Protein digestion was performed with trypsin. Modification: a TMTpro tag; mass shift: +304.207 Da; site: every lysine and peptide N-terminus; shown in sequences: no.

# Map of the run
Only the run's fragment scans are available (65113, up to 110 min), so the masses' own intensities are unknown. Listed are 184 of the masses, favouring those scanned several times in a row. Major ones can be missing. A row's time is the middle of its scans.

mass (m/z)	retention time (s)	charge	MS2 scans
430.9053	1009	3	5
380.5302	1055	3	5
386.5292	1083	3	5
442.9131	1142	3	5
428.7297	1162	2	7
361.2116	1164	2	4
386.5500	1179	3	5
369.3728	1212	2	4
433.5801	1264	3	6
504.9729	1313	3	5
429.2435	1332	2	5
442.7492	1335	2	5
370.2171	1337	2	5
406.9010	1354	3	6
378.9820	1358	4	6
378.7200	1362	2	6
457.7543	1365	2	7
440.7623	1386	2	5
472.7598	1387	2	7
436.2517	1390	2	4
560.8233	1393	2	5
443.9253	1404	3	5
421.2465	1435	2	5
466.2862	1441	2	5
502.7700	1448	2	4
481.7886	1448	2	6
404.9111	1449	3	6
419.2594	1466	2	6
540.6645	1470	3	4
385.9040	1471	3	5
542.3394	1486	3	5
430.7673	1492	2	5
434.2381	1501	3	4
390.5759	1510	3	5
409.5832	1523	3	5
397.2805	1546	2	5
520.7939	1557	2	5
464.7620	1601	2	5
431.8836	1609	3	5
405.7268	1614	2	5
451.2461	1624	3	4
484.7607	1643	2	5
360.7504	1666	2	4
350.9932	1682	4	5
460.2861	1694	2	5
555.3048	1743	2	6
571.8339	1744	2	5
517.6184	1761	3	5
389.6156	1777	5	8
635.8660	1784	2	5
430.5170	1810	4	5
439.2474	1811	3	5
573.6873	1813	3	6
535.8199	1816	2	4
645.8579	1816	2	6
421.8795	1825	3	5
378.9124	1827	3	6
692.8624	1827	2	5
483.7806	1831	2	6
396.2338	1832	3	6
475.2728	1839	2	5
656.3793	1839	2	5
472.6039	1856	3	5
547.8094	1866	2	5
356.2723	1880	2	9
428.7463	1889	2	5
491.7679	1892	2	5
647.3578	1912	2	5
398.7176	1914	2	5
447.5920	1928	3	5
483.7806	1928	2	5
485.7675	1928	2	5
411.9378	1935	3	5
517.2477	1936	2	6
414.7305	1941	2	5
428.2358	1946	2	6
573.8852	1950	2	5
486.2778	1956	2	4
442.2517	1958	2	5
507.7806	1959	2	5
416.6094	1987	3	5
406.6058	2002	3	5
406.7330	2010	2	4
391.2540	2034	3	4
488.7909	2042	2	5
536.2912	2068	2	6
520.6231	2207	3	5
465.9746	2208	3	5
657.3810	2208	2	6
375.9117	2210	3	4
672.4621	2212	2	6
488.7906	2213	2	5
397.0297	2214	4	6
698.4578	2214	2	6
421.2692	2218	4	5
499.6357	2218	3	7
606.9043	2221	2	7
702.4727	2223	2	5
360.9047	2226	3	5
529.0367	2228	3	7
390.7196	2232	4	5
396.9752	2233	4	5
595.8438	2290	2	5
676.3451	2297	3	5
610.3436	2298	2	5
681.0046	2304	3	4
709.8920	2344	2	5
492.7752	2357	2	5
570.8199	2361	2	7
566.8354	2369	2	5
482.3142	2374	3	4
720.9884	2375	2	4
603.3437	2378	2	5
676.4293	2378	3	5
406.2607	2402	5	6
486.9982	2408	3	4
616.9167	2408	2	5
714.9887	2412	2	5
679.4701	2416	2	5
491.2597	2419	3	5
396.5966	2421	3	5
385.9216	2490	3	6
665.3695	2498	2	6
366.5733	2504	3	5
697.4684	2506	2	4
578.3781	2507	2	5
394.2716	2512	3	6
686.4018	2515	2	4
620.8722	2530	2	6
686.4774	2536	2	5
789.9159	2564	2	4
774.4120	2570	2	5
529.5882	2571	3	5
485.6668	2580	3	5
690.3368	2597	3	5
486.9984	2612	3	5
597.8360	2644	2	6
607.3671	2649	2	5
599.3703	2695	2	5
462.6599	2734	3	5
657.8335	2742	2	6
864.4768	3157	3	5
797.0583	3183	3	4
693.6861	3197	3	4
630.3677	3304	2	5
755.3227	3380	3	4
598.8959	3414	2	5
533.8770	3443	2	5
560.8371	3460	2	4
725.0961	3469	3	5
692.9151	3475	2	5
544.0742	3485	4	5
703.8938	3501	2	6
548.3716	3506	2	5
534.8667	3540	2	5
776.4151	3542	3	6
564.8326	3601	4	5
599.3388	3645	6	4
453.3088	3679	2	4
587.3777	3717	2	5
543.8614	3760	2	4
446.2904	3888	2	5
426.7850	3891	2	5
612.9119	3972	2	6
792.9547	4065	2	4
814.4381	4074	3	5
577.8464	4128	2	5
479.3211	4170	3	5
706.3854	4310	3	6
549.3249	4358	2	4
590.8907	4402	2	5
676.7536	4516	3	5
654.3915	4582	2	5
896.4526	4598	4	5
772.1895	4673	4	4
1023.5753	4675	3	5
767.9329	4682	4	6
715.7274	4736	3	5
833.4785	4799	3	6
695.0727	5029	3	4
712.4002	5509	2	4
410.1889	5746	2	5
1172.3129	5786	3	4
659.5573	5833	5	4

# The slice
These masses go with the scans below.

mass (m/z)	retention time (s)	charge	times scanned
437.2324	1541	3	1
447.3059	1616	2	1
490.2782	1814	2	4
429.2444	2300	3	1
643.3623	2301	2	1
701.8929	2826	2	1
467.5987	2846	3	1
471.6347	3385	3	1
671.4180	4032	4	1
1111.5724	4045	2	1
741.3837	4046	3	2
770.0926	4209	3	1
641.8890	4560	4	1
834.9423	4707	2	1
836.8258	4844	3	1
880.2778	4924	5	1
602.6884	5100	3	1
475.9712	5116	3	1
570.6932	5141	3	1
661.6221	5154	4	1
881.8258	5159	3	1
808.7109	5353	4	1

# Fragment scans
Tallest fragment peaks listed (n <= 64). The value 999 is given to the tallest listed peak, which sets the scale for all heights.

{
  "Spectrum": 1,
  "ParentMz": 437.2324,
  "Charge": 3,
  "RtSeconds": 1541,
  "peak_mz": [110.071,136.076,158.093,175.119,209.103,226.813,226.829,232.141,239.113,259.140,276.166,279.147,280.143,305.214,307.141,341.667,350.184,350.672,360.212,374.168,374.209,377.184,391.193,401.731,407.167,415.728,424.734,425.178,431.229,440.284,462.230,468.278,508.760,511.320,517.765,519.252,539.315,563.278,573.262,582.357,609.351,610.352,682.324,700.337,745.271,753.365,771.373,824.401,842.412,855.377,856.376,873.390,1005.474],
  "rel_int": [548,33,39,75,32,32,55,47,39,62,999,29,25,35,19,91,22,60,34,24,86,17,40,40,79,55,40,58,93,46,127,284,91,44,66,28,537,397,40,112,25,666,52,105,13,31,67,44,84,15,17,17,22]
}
Labelled peaks:
  110.071 H immonium
  136.076 Y immonium
  158.093 y1-NH3
  175.119 y1
  209.103 internal-AH
  239.113 internal-HT
  259.140 y2-NH3
  276.166 y2
  280.143 internal-AAH
  305.214 intact tag
  341.667 y6-H2O++
  350.672 y6++
  374.168 y3-NH3
  374.209 b4++
  377.184 y7-H2O++
  391.193 y3
  415.728 b5-H2O++
  424.734 b5++
  425.178 internal-HTAD
  431.229 precursor-H2O+++
  440.284 a1
  462.230 y4
  468.278 b1
  508.760 b7-H2O++
  511.320 a2
  517.765 b7++
  539.315 b2
  563.278 y5
  582.357 a3
  610.352 b3
  682.324 y6-H2O
  700.337 y6
  753.365 y7-H2O
  771.373 y7
  824.401 y8-H2O
  842.412 y8
Top hit: YAAHTADTR (prob. 0.99)

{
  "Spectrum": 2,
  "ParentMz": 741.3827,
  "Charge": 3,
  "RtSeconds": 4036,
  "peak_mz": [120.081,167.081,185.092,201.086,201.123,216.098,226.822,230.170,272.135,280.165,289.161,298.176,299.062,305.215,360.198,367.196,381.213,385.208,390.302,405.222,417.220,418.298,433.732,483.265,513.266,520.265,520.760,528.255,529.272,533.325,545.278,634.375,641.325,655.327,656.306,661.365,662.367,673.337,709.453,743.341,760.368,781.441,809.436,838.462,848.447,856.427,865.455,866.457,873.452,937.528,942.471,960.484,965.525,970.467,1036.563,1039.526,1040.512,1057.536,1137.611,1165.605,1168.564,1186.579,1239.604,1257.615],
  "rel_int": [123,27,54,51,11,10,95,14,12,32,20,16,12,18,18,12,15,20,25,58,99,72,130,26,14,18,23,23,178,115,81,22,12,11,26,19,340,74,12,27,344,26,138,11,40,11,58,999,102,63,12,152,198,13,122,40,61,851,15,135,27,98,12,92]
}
Labelled peaks:
  120.081 F immonium
  167.081 internal-PS-H2O
  185.092 internal-PS
  201.086 internal-AE
  201.123 internal-SI
  216.098 internal-SQ
  272.135 y2-NH3
  280.165 internal-PSI-H2O
  289.161 y2
  298.176 internal-PSI
  305.215 intact tag
  360.198 y3
  385.208 internal-PSIS
  390.302 a1
  417.220 y4
  418.298 b1
  513.266 internal-PSISQ
  520.265 y10-H2O++
  520.760 y10-NH3++
  528.255 y5-NH3
  529.272 y10++
  533.325 b2
  545.278 y5
  634.375 a3
  641.325 internal-PSISQQ
  656.306 y6-NH3
  662.367 b3
  673.337 y6
  743.341 y7-NH3
  760.368 y7
  781.441 a4
  809.436 b4
  838.462 a5
  848.447 b5-H2O
  856.427 y8-NH3
  866.457 b5
  873.452 y8
  937.528 a6
  942.471 y9-H2O
  960.484 y9
  965.525 b6
  1036.563 b7
  1039.526 y10-H2O
  1040.512 y10-NH3
  1057.536 y10
  1137.611 a8
  1165.605 b8
  1168.564 y11-H2O
  1186.579 y11
  1239.604 y12-H2O
  1257.615 y12
Top hit: IDEFGVAEPSISQQGANR (prob. 0.99)

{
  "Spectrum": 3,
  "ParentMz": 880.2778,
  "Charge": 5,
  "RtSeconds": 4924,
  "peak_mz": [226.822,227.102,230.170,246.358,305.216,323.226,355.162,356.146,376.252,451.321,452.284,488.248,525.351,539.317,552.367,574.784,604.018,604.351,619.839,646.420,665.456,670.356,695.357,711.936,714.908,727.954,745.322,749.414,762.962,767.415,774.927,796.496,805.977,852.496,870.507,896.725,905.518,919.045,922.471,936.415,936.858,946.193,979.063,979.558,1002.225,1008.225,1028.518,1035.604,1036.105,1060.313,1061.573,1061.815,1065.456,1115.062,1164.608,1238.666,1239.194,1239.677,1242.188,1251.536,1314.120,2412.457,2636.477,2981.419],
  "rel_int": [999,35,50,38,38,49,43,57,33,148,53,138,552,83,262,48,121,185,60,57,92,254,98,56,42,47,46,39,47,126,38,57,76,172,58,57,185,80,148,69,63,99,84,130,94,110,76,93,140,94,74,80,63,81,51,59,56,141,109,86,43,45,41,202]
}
Labelled peaks:
  305.216 intact tag
  356.146 internal-PEE
  376.252 b1
  451.321 y1
  488.248 y10+++
  525.351 b5++
  552.367 y2
  619.839 y8++
  665.456 y3
  711.936 b8++
  796.496 y4
  805.977 b10++
  905.518 b12++
  922.471 y13-H2O++
  979.063 b13++
  979.558 b13++ isotope
  1028.518 y15++
  1035.604 b14++
  1036.105 b14++ isotope
  1238.666 y8
  1239.677 y8 isotope
Top hit: AAGIKPFETSQAFLVTAHGNWVSHPEESMITK picked at isotope +1 (prob. 0.90)

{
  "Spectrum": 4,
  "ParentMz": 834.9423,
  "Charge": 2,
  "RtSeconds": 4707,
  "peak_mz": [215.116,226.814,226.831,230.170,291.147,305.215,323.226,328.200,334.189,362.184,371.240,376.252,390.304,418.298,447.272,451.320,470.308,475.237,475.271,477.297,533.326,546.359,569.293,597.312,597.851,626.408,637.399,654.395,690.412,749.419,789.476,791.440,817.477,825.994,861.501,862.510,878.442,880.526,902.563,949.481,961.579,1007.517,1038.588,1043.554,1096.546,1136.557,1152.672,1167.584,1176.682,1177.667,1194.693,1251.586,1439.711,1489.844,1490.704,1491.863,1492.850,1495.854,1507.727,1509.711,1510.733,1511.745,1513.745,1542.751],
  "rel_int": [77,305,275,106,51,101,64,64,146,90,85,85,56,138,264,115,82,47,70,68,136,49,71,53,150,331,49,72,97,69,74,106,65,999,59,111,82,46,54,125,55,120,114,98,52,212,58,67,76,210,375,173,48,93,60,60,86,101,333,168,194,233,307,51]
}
Labelled peaks:
  305.215 intact tag
  390.304 a1
  418.298 b1
  533.326 b2
  791.440 y7
  878.442 b5
  949.481 b6
  1007.517 y9
  1096.546 b7
  1136.557 y10
  1167.584 b8
  1251.586 y11
Top hit: IDESEAFAVLDR (prob. 0.99)

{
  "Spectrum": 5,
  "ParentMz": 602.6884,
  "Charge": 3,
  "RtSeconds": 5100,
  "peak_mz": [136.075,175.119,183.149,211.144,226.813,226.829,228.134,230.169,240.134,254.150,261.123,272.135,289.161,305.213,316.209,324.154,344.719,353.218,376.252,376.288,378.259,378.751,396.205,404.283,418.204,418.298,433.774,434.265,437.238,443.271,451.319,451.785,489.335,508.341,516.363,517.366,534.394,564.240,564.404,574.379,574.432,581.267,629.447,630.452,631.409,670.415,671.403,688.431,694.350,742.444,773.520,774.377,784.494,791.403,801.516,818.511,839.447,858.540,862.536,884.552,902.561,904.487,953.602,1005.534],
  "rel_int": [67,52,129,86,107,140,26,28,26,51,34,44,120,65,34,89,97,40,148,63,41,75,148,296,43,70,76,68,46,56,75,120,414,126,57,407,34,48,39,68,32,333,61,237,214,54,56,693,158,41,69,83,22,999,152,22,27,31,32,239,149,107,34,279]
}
Labelled peaks:
  136.075 Y immonium
  175.119 y1
  183.149 internal-LP-CO
  211.144 internal-LP
  228.134 internal-LN
  272.135 y2-NH3
  289.161 y2
  305.213 intact tag
  376.288 a1
  396.205 y6++
  404.283 b1
  418.204 y3
  517.366 b2
  564.240 y4-NH3
  581.267 y4
  631.409 b3
  670.415 b4-H2O
  671.403 b4-NH3
  688.431 b4
  694.350 y5
  773.520 a5
  774.377 y6-NH3
  784.494 b5-NH3
  791.403 y6
  801.516 b5
  884.552 b6-H2O
  902.561 b6
  904.487 y7
  1005.534 y8
Top hit: VLNGITLPIYENR (prob. 0.99)

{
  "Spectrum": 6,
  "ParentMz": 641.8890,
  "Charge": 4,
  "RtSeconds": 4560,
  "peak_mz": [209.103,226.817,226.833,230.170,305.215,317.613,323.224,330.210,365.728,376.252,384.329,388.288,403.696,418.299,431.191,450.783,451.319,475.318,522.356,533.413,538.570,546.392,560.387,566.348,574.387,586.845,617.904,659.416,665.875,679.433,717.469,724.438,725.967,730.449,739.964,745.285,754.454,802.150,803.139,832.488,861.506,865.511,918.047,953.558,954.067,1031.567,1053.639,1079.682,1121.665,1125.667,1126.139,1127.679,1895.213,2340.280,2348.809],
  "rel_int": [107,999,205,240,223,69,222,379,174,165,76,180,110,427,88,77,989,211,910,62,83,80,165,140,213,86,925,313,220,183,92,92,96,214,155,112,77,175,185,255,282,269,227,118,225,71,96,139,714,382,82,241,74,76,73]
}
Labelled peaks:
  209.103 internal-AH
  305.215 intact tag
  330.210 y3++
  365.728 y4++
  376.252 b1
  431.191 internal-DPFA
  450.783 y6++
  451.319 y1
  475.318 b2
  522.356 y2
  546.392 a3
  560.387 b5++
  574.387 b3
  617.904 b6++
  659.416 y3
  665.875 y10++
  730.449 y4
  739.964 b8++
  861.506 b11++
  918.047 b12++
  953.558 b13++
  954.067 b13++ isotope
Top hit: AVVLKDPFADGLAHAK (prob. 0.99)

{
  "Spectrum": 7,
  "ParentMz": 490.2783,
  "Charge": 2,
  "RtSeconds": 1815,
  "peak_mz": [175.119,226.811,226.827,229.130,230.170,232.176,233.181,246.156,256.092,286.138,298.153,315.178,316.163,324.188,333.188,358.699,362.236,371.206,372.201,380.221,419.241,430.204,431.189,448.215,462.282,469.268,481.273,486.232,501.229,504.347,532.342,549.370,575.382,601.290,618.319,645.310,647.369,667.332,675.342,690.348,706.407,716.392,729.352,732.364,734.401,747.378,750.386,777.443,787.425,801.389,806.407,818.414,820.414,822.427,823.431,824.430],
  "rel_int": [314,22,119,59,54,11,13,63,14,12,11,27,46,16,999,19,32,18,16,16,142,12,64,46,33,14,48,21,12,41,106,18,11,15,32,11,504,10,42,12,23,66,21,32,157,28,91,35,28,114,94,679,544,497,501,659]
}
Labelled peaks:
  175.119 y1
  229.130 y2-NH3
  246.156 y2
  286.138 internal-GLD
  315.178 y3-H2O
  316.163 y3-NH3
  333.188 y3
  362.236 b1
  430.204 y4-H2O
  431.189 y4-NH3
  448.215 y4
  481.273 precursor-H2O++
  504.347 a3
  532.342 b3
  601.290 y6-NH3
  618.319 y6
  647.369 b4
  706.407 a5
  716.392 b5-H2O
  734.401 b5
  787.425 b6-H2O
Top hit: GGLDSAR (prob. 0.95)

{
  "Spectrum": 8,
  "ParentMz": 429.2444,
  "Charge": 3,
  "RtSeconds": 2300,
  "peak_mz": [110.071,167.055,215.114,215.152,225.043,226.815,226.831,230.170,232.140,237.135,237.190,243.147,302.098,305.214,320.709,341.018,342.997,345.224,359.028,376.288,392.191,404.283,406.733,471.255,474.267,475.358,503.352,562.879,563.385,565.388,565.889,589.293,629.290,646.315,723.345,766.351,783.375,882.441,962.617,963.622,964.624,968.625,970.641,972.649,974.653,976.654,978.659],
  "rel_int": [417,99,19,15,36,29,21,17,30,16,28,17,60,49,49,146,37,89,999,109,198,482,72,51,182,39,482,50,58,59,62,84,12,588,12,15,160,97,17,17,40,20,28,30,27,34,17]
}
Labelled peaks:
  110.071 H immonium
  215.114 y2-NH3
  232.140 y2
  237.135 internal-VH
  302.098 internal-GDE
  305.214 intact tag
  320.709 b3++
  345.224 y3
  376.288 a1
  392.191 y7++
  404.283 b1
  406.733 b5++
  471.255 b6++
  474.267 y4
  475.358 a2
  503.352 b2
  589.293 y5
  629.290 y6-NH3
  646.315 y6
  766.351 y7-NH3
  783.375 y7
  882.441 y8
Top hit: VVHGDELGR (prob. 0.99)

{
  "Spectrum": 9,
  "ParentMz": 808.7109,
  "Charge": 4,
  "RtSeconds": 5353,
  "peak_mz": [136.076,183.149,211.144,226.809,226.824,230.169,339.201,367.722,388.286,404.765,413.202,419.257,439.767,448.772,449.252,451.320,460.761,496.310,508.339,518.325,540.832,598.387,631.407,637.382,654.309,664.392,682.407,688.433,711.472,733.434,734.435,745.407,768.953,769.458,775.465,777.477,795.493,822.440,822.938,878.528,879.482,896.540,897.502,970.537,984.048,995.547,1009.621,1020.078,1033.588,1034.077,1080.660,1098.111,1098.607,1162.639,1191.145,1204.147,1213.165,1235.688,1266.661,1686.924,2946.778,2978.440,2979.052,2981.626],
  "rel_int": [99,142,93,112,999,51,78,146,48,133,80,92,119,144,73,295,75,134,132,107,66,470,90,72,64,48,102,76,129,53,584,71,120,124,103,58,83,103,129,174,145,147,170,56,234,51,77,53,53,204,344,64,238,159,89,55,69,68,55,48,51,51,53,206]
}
Labelled peaks:
  136.076 Y immonium
  404.765 y4++
  419.257 b1
  451.320 y1
  518.325 b2
  598.387 y2
  631.407 b3
  688.433 b4
  711.472 y3
  775.465 b5
  822.440 b12++
  822.938 b12++ isotope
  984.048 b15++
  995.547 b7
  1033.588 b16++
  1098.111 b17++
  1204.147 b19-NH3++
Top hit: NVLGSYGYSEIRLPIVEQTPLFK (prob. 0.99)

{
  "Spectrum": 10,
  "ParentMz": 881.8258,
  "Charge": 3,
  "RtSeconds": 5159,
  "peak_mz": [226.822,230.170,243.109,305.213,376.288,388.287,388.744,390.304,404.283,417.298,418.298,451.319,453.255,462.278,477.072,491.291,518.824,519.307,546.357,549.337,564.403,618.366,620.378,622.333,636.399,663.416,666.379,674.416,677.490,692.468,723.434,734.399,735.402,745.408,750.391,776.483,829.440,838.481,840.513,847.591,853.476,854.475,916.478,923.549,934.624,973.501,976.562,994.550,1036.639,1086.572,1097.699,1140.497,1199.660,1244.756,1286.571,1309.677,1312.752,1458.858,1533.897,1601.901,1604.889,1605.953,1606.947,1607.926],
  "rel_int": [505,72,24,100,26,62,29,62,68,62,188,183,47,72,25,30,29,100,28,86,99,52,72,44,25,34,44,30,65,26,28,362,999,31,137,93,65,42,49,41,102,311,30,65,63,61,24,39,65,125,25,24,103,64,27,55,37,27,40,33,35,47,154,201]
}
Labelled peaks:
  305.213 intact tag
  390.304 a1
  418.298 b1
  451.319 y1
  636.399 y3
  723.434 y4
  776.483 b5
  854.475 y5
  923.549 b6
  1036.639 b7
  1309.677 y10
Top hit: LTSGLFIQAVPDGSVMSANK (prob. 0.90)

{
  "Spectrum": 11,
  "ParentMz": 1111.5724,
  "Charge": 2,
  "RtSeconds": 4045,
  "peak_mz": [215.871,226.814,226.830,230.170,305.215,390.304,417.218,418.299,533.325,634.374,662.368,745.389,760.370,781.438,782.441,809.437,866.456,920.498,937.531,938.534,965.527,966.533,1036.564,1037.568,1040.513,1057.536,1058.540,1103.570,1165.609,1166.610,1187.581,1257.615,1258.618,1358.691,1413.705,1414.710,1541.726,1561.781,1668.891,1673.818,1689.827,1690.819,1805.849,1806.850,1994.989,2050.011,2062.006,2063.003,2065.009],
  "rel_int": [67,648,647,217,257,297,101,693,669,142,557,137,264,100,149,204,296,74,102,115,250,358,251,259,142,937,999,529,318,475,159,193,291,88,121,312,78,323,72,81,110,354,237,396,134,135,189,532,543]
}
The same neutral mass as scan 2, at another charge and at about the same time. Shared peaks include that scan's b5, b6, b7, b8, y4, y7, y10 and y12.
Labelled peaks:
  305.215 intact tag
  390.304 a1
  417.218 y4
  418.299 b1
  533.325 b2
  634.374 a3
  662.368 b3
  760.370 y7
  781.438 a4
  809.437 b4
  866.456 b5
  937.531 a6
  938.534 a6 isotope
  965.527 b6
  1036.564 b7
  1037.568 b7 isotope
  1040.513 y10-NH3
  1057.536 y10
  1058.540 y10 isotope
  1165.609 b8
  1257.615 y12
  1258.618 y12 isotope
  1413.705 y14
  1689.827 y16
Top hit: IDEFGVAEPSISQQGANR (prob. 0.99)

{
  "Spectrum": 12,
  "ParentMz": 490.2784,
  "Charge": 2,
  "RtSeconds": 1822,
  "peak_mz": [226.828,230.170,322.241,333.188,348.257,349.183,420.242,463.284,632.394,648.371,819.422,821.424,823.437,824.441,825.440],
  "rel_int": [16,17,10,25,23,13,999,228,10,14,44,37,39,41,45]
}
Labelled peaks:
  333.188 y3
Top hit: GGLDSAR (prob. 0.60)

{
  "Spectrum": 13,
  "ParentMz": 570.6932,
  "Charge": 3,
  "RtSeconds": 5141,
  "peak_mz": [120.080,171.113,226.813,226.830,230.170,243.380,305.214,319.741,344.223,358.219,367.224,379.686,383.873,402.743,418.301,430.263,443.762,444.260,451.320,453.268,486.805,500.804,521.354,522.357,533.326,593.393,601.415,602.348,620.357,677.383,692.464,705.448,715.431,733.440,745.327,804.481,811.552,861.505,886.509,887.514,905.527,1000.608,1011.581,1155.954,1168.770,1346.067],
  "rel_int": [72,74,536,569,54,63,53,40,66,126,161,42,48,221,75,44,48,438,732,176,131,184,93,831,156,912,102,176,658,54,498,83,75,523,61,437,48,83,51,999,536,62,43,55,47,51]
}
Labelled peaks:
  171.113 internal-VA
  305.214 intact tag
  418.301 b1
  451.320 y1
  522.357 y2
  533.326 b2
  593.393 y3
  602.348 b3-H2O
  620.357 b3
  692.464 y4
  705.448 a4
  715.431 b4-H2O
  733.440 b4
  804.481 b5
  887.514 b6-H2O
  905.527 b6
  1000.608 b7-H2O
Top hit: LDSLATIVAAK (prob. 0.99)

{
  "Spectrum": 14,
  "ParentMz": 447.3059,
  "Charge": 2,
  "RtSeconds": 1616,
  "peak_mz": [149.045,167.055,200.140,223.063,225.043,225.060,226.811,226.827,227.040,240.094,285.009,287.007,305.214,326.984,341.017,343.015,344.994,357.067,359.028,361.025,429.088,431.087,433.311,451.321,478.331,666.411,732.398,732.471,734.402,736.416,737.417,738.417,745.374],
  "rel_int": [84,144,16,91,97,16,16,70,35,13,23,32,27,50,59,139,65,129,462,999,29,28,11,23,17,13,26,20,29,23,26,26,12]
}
Labelled peaks: nothing assigned
Top hit: no peptide assigned

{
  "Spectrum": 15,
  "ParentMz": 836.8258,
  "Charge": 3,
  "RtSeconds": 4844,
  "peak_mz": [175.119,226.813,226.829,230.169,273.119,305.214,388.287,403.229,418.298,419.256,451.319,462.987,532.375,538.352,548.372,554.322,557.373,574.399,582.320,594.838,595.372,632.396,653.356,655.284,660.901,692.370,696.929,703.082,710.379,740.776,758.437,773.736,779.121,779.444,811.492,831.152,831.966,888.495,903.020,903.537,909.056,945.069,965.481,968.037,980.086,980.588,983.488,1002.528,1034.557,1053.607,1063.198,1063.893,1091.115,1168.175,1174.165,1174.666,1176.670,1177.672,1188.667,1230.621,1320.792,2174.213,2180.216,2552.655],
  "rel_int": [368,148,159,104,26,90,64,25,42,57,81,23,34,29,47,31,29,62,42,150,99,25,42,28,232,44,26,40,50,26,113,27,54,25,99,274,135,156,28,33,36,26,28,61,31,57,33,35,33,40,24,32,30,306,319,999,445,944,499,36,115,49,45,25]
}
Labelled peaks:
  175.119 y1
  273.119 y2-NH3
  305.214 intact tag
  403.229 y3
  418.298 b1
  557.373 b2-NH3
  574.399 b2
  594.838 b8++
  660.901 y9++
  692.370 y6
  831.152 precursor-NH3+++
  888.495 y8
  903.537 b5
  909.056 b11++
  968.037 y15++
  980.086 b13++
  980.588 b13++ isotope
  1188.667 b8
  1320.792 y9
Top hit: LRPMTGLDKPVAAFLDR (prob. 0.99)
Looks chimeric with: NYAGWSFVKPEDFGHLQYGSK (4+), giving y1 451.319, y2 538.352, b2 582.320, y3 595.372, b3 653.356, b4 710.379, y4 758.437, b6 983.488

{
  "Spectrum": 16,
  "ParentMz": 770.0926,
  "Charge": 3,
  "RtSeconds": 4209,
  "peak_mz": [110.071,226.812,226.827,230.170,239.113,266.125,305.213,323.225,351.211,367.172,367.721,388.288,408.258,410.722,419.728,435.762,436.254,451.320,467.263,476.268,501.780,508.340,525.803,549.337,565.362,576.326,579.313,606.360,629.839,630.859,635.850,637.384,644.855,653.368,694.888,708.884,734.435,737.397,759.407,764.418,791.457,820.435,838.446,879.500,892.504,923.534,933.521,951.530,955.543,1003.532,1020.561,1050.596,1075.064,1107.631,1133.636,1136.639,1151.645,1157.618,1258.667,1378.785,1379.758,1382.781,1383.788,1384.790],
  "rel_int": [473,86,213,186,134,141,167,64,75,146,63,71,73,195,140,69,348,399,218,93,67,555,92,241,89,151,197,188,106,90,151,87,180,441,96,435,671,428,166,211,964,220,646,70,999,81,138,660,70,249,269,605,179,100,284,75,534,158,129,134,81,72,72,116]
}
Labelled peaks:
  110.071 H immonium
  239.113 internal-TH
  266.125 internal-HQ
  305.213 intact tag
  367.172 internal-THQ
  367.721 y4++
  408.258 a1
  436.254 b1
  451.320 y1
  501.780 y7-H2O++
  508.340 y2
  549.337 b2
  579.313 y8++
  606.360 b3
  629.839 y9++
  635.850 b9-H2O++
  637.384 y3
  644.855 b9++
  708.884 b10++
  734.435 y4
  737.397 b4
  759.407 b11++
  764.418 precursor-NH3+++
  791.457 y5
  820.435 b5-H2O
  838.446 b5
  892.504 y6
  923.534 a6
  933.521 b6-H2O
  951.530 b6
  1003.532 y7-NH3
  1020.561 y7
  1050.596 b7
  1133.636 b8-H2O
  1151.645 b8
  1157.618 y8
  1258.667 y9
Top hit: MIGMTLVTHQTGPEGK (prob. 0.99)

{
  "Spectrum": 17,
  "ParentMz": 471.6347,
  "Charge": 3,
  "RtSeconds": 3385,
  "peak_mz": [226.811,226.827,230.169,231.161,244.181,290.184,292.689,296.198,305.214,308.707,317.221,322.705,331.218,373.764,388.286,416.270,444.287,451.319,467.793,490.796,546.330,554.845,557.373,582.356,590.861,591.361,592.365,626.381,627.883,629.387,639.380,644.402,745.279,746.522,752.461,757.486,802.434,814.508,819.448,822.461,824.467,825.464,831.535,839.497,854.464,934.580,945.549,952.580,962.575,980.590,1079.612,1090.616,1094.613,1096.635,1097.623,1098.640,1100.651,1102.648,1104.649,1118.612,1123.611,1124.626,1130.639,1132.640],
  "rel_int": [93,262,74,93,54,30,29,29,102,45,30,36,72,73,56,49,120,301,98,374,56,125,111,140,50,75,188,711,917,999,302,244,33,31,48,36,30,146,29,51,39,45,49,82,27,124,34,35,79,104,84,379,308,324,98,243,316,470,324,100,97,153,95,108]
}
Labelled peaks:
  231.161 b1++
  305.214 intact tag
  322.705 b3-NH3++
  331.218 b3++
  416.270 b5++
  451.319 y1
  467.793 y6-H2O++
  557.373 b2-NH3
  582.356 y2
  639.380 y3
  644.402 b3-NH3
  752.461 y4
  757.486 b4-NH3
  814.508 b5-NH3
  822.461 y5-NH3
  831.535 b5
  839.497 y5
  934.580 a6
  945.549 b6-NH3
  952.580 y6
  962.575 b6
Top hit: RISLGMK (prob. 0.99)

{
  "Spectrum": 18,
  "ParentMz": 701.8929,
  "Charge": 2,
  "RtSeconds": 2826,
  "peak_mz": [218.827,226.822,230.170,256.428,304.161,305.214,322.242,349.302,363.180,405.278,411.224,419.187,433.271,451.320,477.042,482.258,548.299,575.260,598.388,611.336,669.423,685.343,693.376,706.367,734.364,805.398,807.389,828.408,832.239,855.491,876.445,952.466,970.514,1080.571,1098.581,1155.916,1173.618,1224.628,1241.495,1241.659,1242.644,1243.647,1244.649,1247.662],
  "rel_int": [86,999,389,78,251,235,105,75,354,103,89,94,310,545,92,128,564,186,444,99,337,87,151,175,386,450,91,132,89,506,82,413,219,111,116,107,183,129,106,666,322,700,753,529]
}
Labelled peaks:
  305.214 intact tag
  405.278 a1
  433.271 b1
  451.320 y1
  548.299 b2
  598.388 y2
  669.423 y3
  693.376 precursor-NH3++
  706.367 a4
  734.364 b4
  805.398 b5
  855.491 y5
  952.466 b6
  970.514 y6
Top hit: QDGEAFK (prob. 0.98)

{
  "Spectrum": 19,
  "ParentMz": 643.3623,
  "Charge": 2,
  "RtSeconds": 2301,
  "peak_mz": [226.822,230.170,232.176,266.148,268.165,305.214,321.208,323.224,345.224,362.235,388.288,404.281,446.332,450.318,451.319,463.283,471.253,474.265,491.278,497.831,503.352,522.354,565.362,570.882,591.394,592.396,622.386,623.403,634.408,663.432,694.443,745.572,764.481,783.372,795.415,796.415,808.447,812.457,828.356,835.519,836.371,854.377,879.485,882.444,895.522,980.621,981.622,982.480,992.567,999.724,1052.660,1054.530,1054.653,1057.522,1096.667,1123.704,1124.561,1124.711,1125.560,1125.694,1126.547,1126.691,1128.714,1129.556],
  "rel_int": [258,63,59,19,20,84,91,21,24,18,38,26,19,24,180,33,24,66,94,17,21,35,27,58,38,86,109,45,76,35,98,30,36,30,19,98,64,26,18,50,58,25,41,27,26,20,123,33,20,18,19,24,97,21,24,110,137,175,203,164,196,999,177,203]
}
Same neutral mass as scan 8, in a different charge state and at about the same time. Recurring here: that scan's b1, b2, b6++, y3, y4, y7 and y8.
Labelled peaks:
  305.214 intact tag
  345.224 y3
  404.281 b1
  471.253 b6++
  474.265 y4
  503.352 b2
  783.372 y7
  812.457 b5
  882.444 y8
Top hit: VVHGDELGR (prob. 0.90)

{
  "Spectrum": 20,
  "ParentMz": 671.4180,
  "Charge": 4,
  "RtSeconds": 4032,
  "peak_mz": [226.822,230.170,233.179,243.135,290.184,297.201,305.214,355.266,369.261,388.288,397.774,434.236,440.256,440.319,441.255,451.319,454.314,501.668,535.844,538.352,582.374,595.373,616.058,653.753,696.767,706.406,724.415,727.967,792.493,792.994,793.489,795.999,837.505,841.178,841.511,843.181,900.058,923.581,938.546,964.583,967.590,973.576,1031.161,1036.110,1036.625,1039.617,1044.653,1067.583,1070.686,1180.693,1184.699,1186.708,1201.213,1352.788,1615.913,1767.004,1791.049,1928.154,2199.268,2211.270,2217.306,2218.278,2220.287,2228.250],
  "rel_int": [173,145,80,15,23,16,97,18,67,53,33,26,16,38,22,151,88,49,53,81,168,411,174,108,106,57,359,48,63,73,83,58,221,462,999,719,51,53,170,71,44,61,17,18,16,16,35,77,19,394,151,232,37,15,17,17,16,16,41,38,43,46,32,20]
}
Labelled peaks:
  243.135 internal-LE
  305.214 intact tag
  369.261 b1++
  397.774 b2++
  451.319 y1
  454.314 b3++
  501.668 b5+++
  535.844 b4++
  538.352 y2
  582.374 b7+++
  595.373 y3
  616.058 b8+++
  653.753 b9+++
  696.767 b10+++
  706.406 y4-H2O
  724.415 y4
  837.505 y5
  923.581 b8++
  938.546 y6
  973.576 y12++
  1044.653 b10++
  1067.583 y7
  1070.686 b4
Top hit: KGIYKLETIEGSK (prob. 0.99)

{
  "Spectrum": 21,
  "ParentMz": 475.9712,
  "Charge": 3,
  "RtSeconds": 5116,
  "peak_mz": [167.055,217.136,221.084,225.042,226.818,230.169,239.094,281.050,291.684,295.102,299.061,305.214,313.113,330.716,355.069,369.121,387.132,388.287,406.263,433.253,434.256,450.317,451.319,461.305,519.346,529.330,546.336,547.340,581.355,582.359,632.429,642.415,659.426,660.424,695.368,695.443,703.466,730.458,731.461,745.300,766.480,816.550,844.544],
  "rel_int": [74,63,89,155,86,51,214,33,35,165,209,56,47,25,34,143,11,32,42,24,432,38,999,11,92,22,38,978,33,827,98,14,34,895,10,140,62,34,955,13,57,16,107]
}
Labelled peaks:
  291.684 y2++
  305.214 intact tag
  406.263 a1
  434.256 b1
  451.319 y1
  519.346 a2
  529.330 b2-H2O
  547.340 b2
  582.359 y2
  632.429 a3
  642.415 b3-H2O
  660.424 b3
  695.443 y3
  703.466 a4
  731.461 b4
  766.480 y4
  816.550 a5
  844.544 b5
Top hit: ELLALMK (prob. 0.99)

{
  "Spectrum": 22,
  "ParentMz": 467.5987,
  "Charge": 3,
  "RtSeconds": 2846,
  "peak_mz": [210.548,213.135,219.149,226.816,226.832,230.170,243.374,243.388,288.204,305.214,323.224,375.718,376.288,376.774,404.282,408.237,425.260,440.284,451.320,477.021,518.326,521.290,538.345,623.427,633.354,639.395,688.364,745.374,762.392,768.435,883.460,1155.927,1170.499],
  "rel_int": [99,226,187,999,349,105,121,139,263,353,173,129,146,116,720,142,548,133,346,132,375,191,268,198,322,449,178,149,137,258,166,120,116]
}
Labelled peaks:
  213.135 y3++
  288.204 y2
  305.214 intact tag
  375.718 y6-H2O++
  376.288 a1
  404.282 b1
  408.237 y3-NH3
  425.260 y3
  518.326 b2
  538.345 y4
  633.354 b3
  639.395 y5
  745.374 b4-NH3
  762.392 b4
  768.435 y6
  883.460 y7
Top hit: VNN[+0.9840]ETLHLR (prob. 0.99)

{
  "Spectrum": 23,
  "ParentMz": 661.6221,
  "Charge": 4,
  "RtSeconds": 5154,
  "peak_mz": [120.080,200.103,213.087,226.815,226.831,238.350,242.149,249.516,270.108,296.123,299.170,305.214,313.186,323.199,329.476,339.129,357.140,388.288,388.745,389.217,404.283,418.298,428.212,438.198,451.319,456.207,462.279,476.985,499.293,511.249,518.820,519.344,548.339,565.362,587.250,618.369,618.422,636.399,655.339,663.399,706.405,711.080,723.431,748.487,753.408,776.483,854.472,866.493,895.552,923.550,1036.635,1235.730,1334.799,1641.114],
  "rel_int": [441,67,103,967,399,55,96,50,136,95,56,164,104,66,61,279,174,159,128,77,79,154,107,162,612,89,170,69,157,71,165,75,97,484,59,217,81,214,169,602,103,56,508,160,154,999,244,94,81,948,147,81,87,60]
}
Same neutral mass as scan 10, in a different charge state and at about the same time. The peaks in common include scan 10's b1, b5, b6, b7, y1, y3, y4 and y5.
Labelled peaks:
  120.080 F immonium
  200.103 internal-QA
  213.087 internal-PD
  242.149 internal-IQ
  270.108 internal-PDG
  299.170 internal-QAV
  305.214 intact tag
  313.186 internal-IQA
  357.140 internal-PDGS
  389.217 internal-FIQ
  418.298 b1
  451.319 y1
  456.207 internal-PDGSV
  519.344 b2
  548.339 y2-NH3
  565.362 y2
  587.250 internal-PDGSVM
  636.399 y3
  655.339 y10++
  663.399 b4
  706.405 y4-NH3
  723.431 y4
  748.487 a5
  776.483 b5
  854.472 y5
  895.552 a6
  923.550 b6
  1036.635 b7
  1235.730 b9
  1334.799 b10
Top hit: LTSGLFIQAVPDGSVMSANK (prob. 0.99)

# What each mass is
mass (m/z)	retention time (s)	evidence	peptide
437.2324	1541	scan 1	YAAHTADTR
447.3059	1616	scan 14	unknown
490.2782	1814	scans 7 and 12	GGLDSAR
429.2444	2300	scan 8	VVHGDELGR
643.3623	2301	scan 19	VVHGDELGR
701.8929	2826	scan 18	QDGEAFK
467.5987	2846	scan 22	VNN[+0.9840]ETLHLR
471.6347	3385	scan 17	RISLGMK
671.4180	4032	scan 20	KGIYKLETIEGSK
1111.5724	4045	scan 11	IDEFGVAEPSISQQGANR
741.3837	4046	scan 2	IDEFGVAEPSISQQGANR
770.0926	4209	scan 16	MIGMTLVTHQTGPEGK
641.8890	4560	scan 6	AVVLKDPFADGLAHAK
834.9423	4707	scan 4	IDESEAFAVLDR
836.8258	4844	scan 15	LRPMTGLDKPVAAFLDR
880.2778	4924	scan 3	AAGIKPFETSQAFLVTAHGNWVSHPEESMITK picked at isotope +1
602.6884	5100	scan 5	VLNGITLPIYENR
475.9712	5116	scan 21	ELLALMK
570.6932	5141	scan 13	LDSLATIVAAK
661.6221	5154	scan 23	LTSGLFIQAVPDGSVMSANK
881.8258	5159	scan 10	LTSGLFIQAVPDGSVMSANK
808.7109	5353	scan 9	NVLGSYGYSEIRLPIVEQTPLFK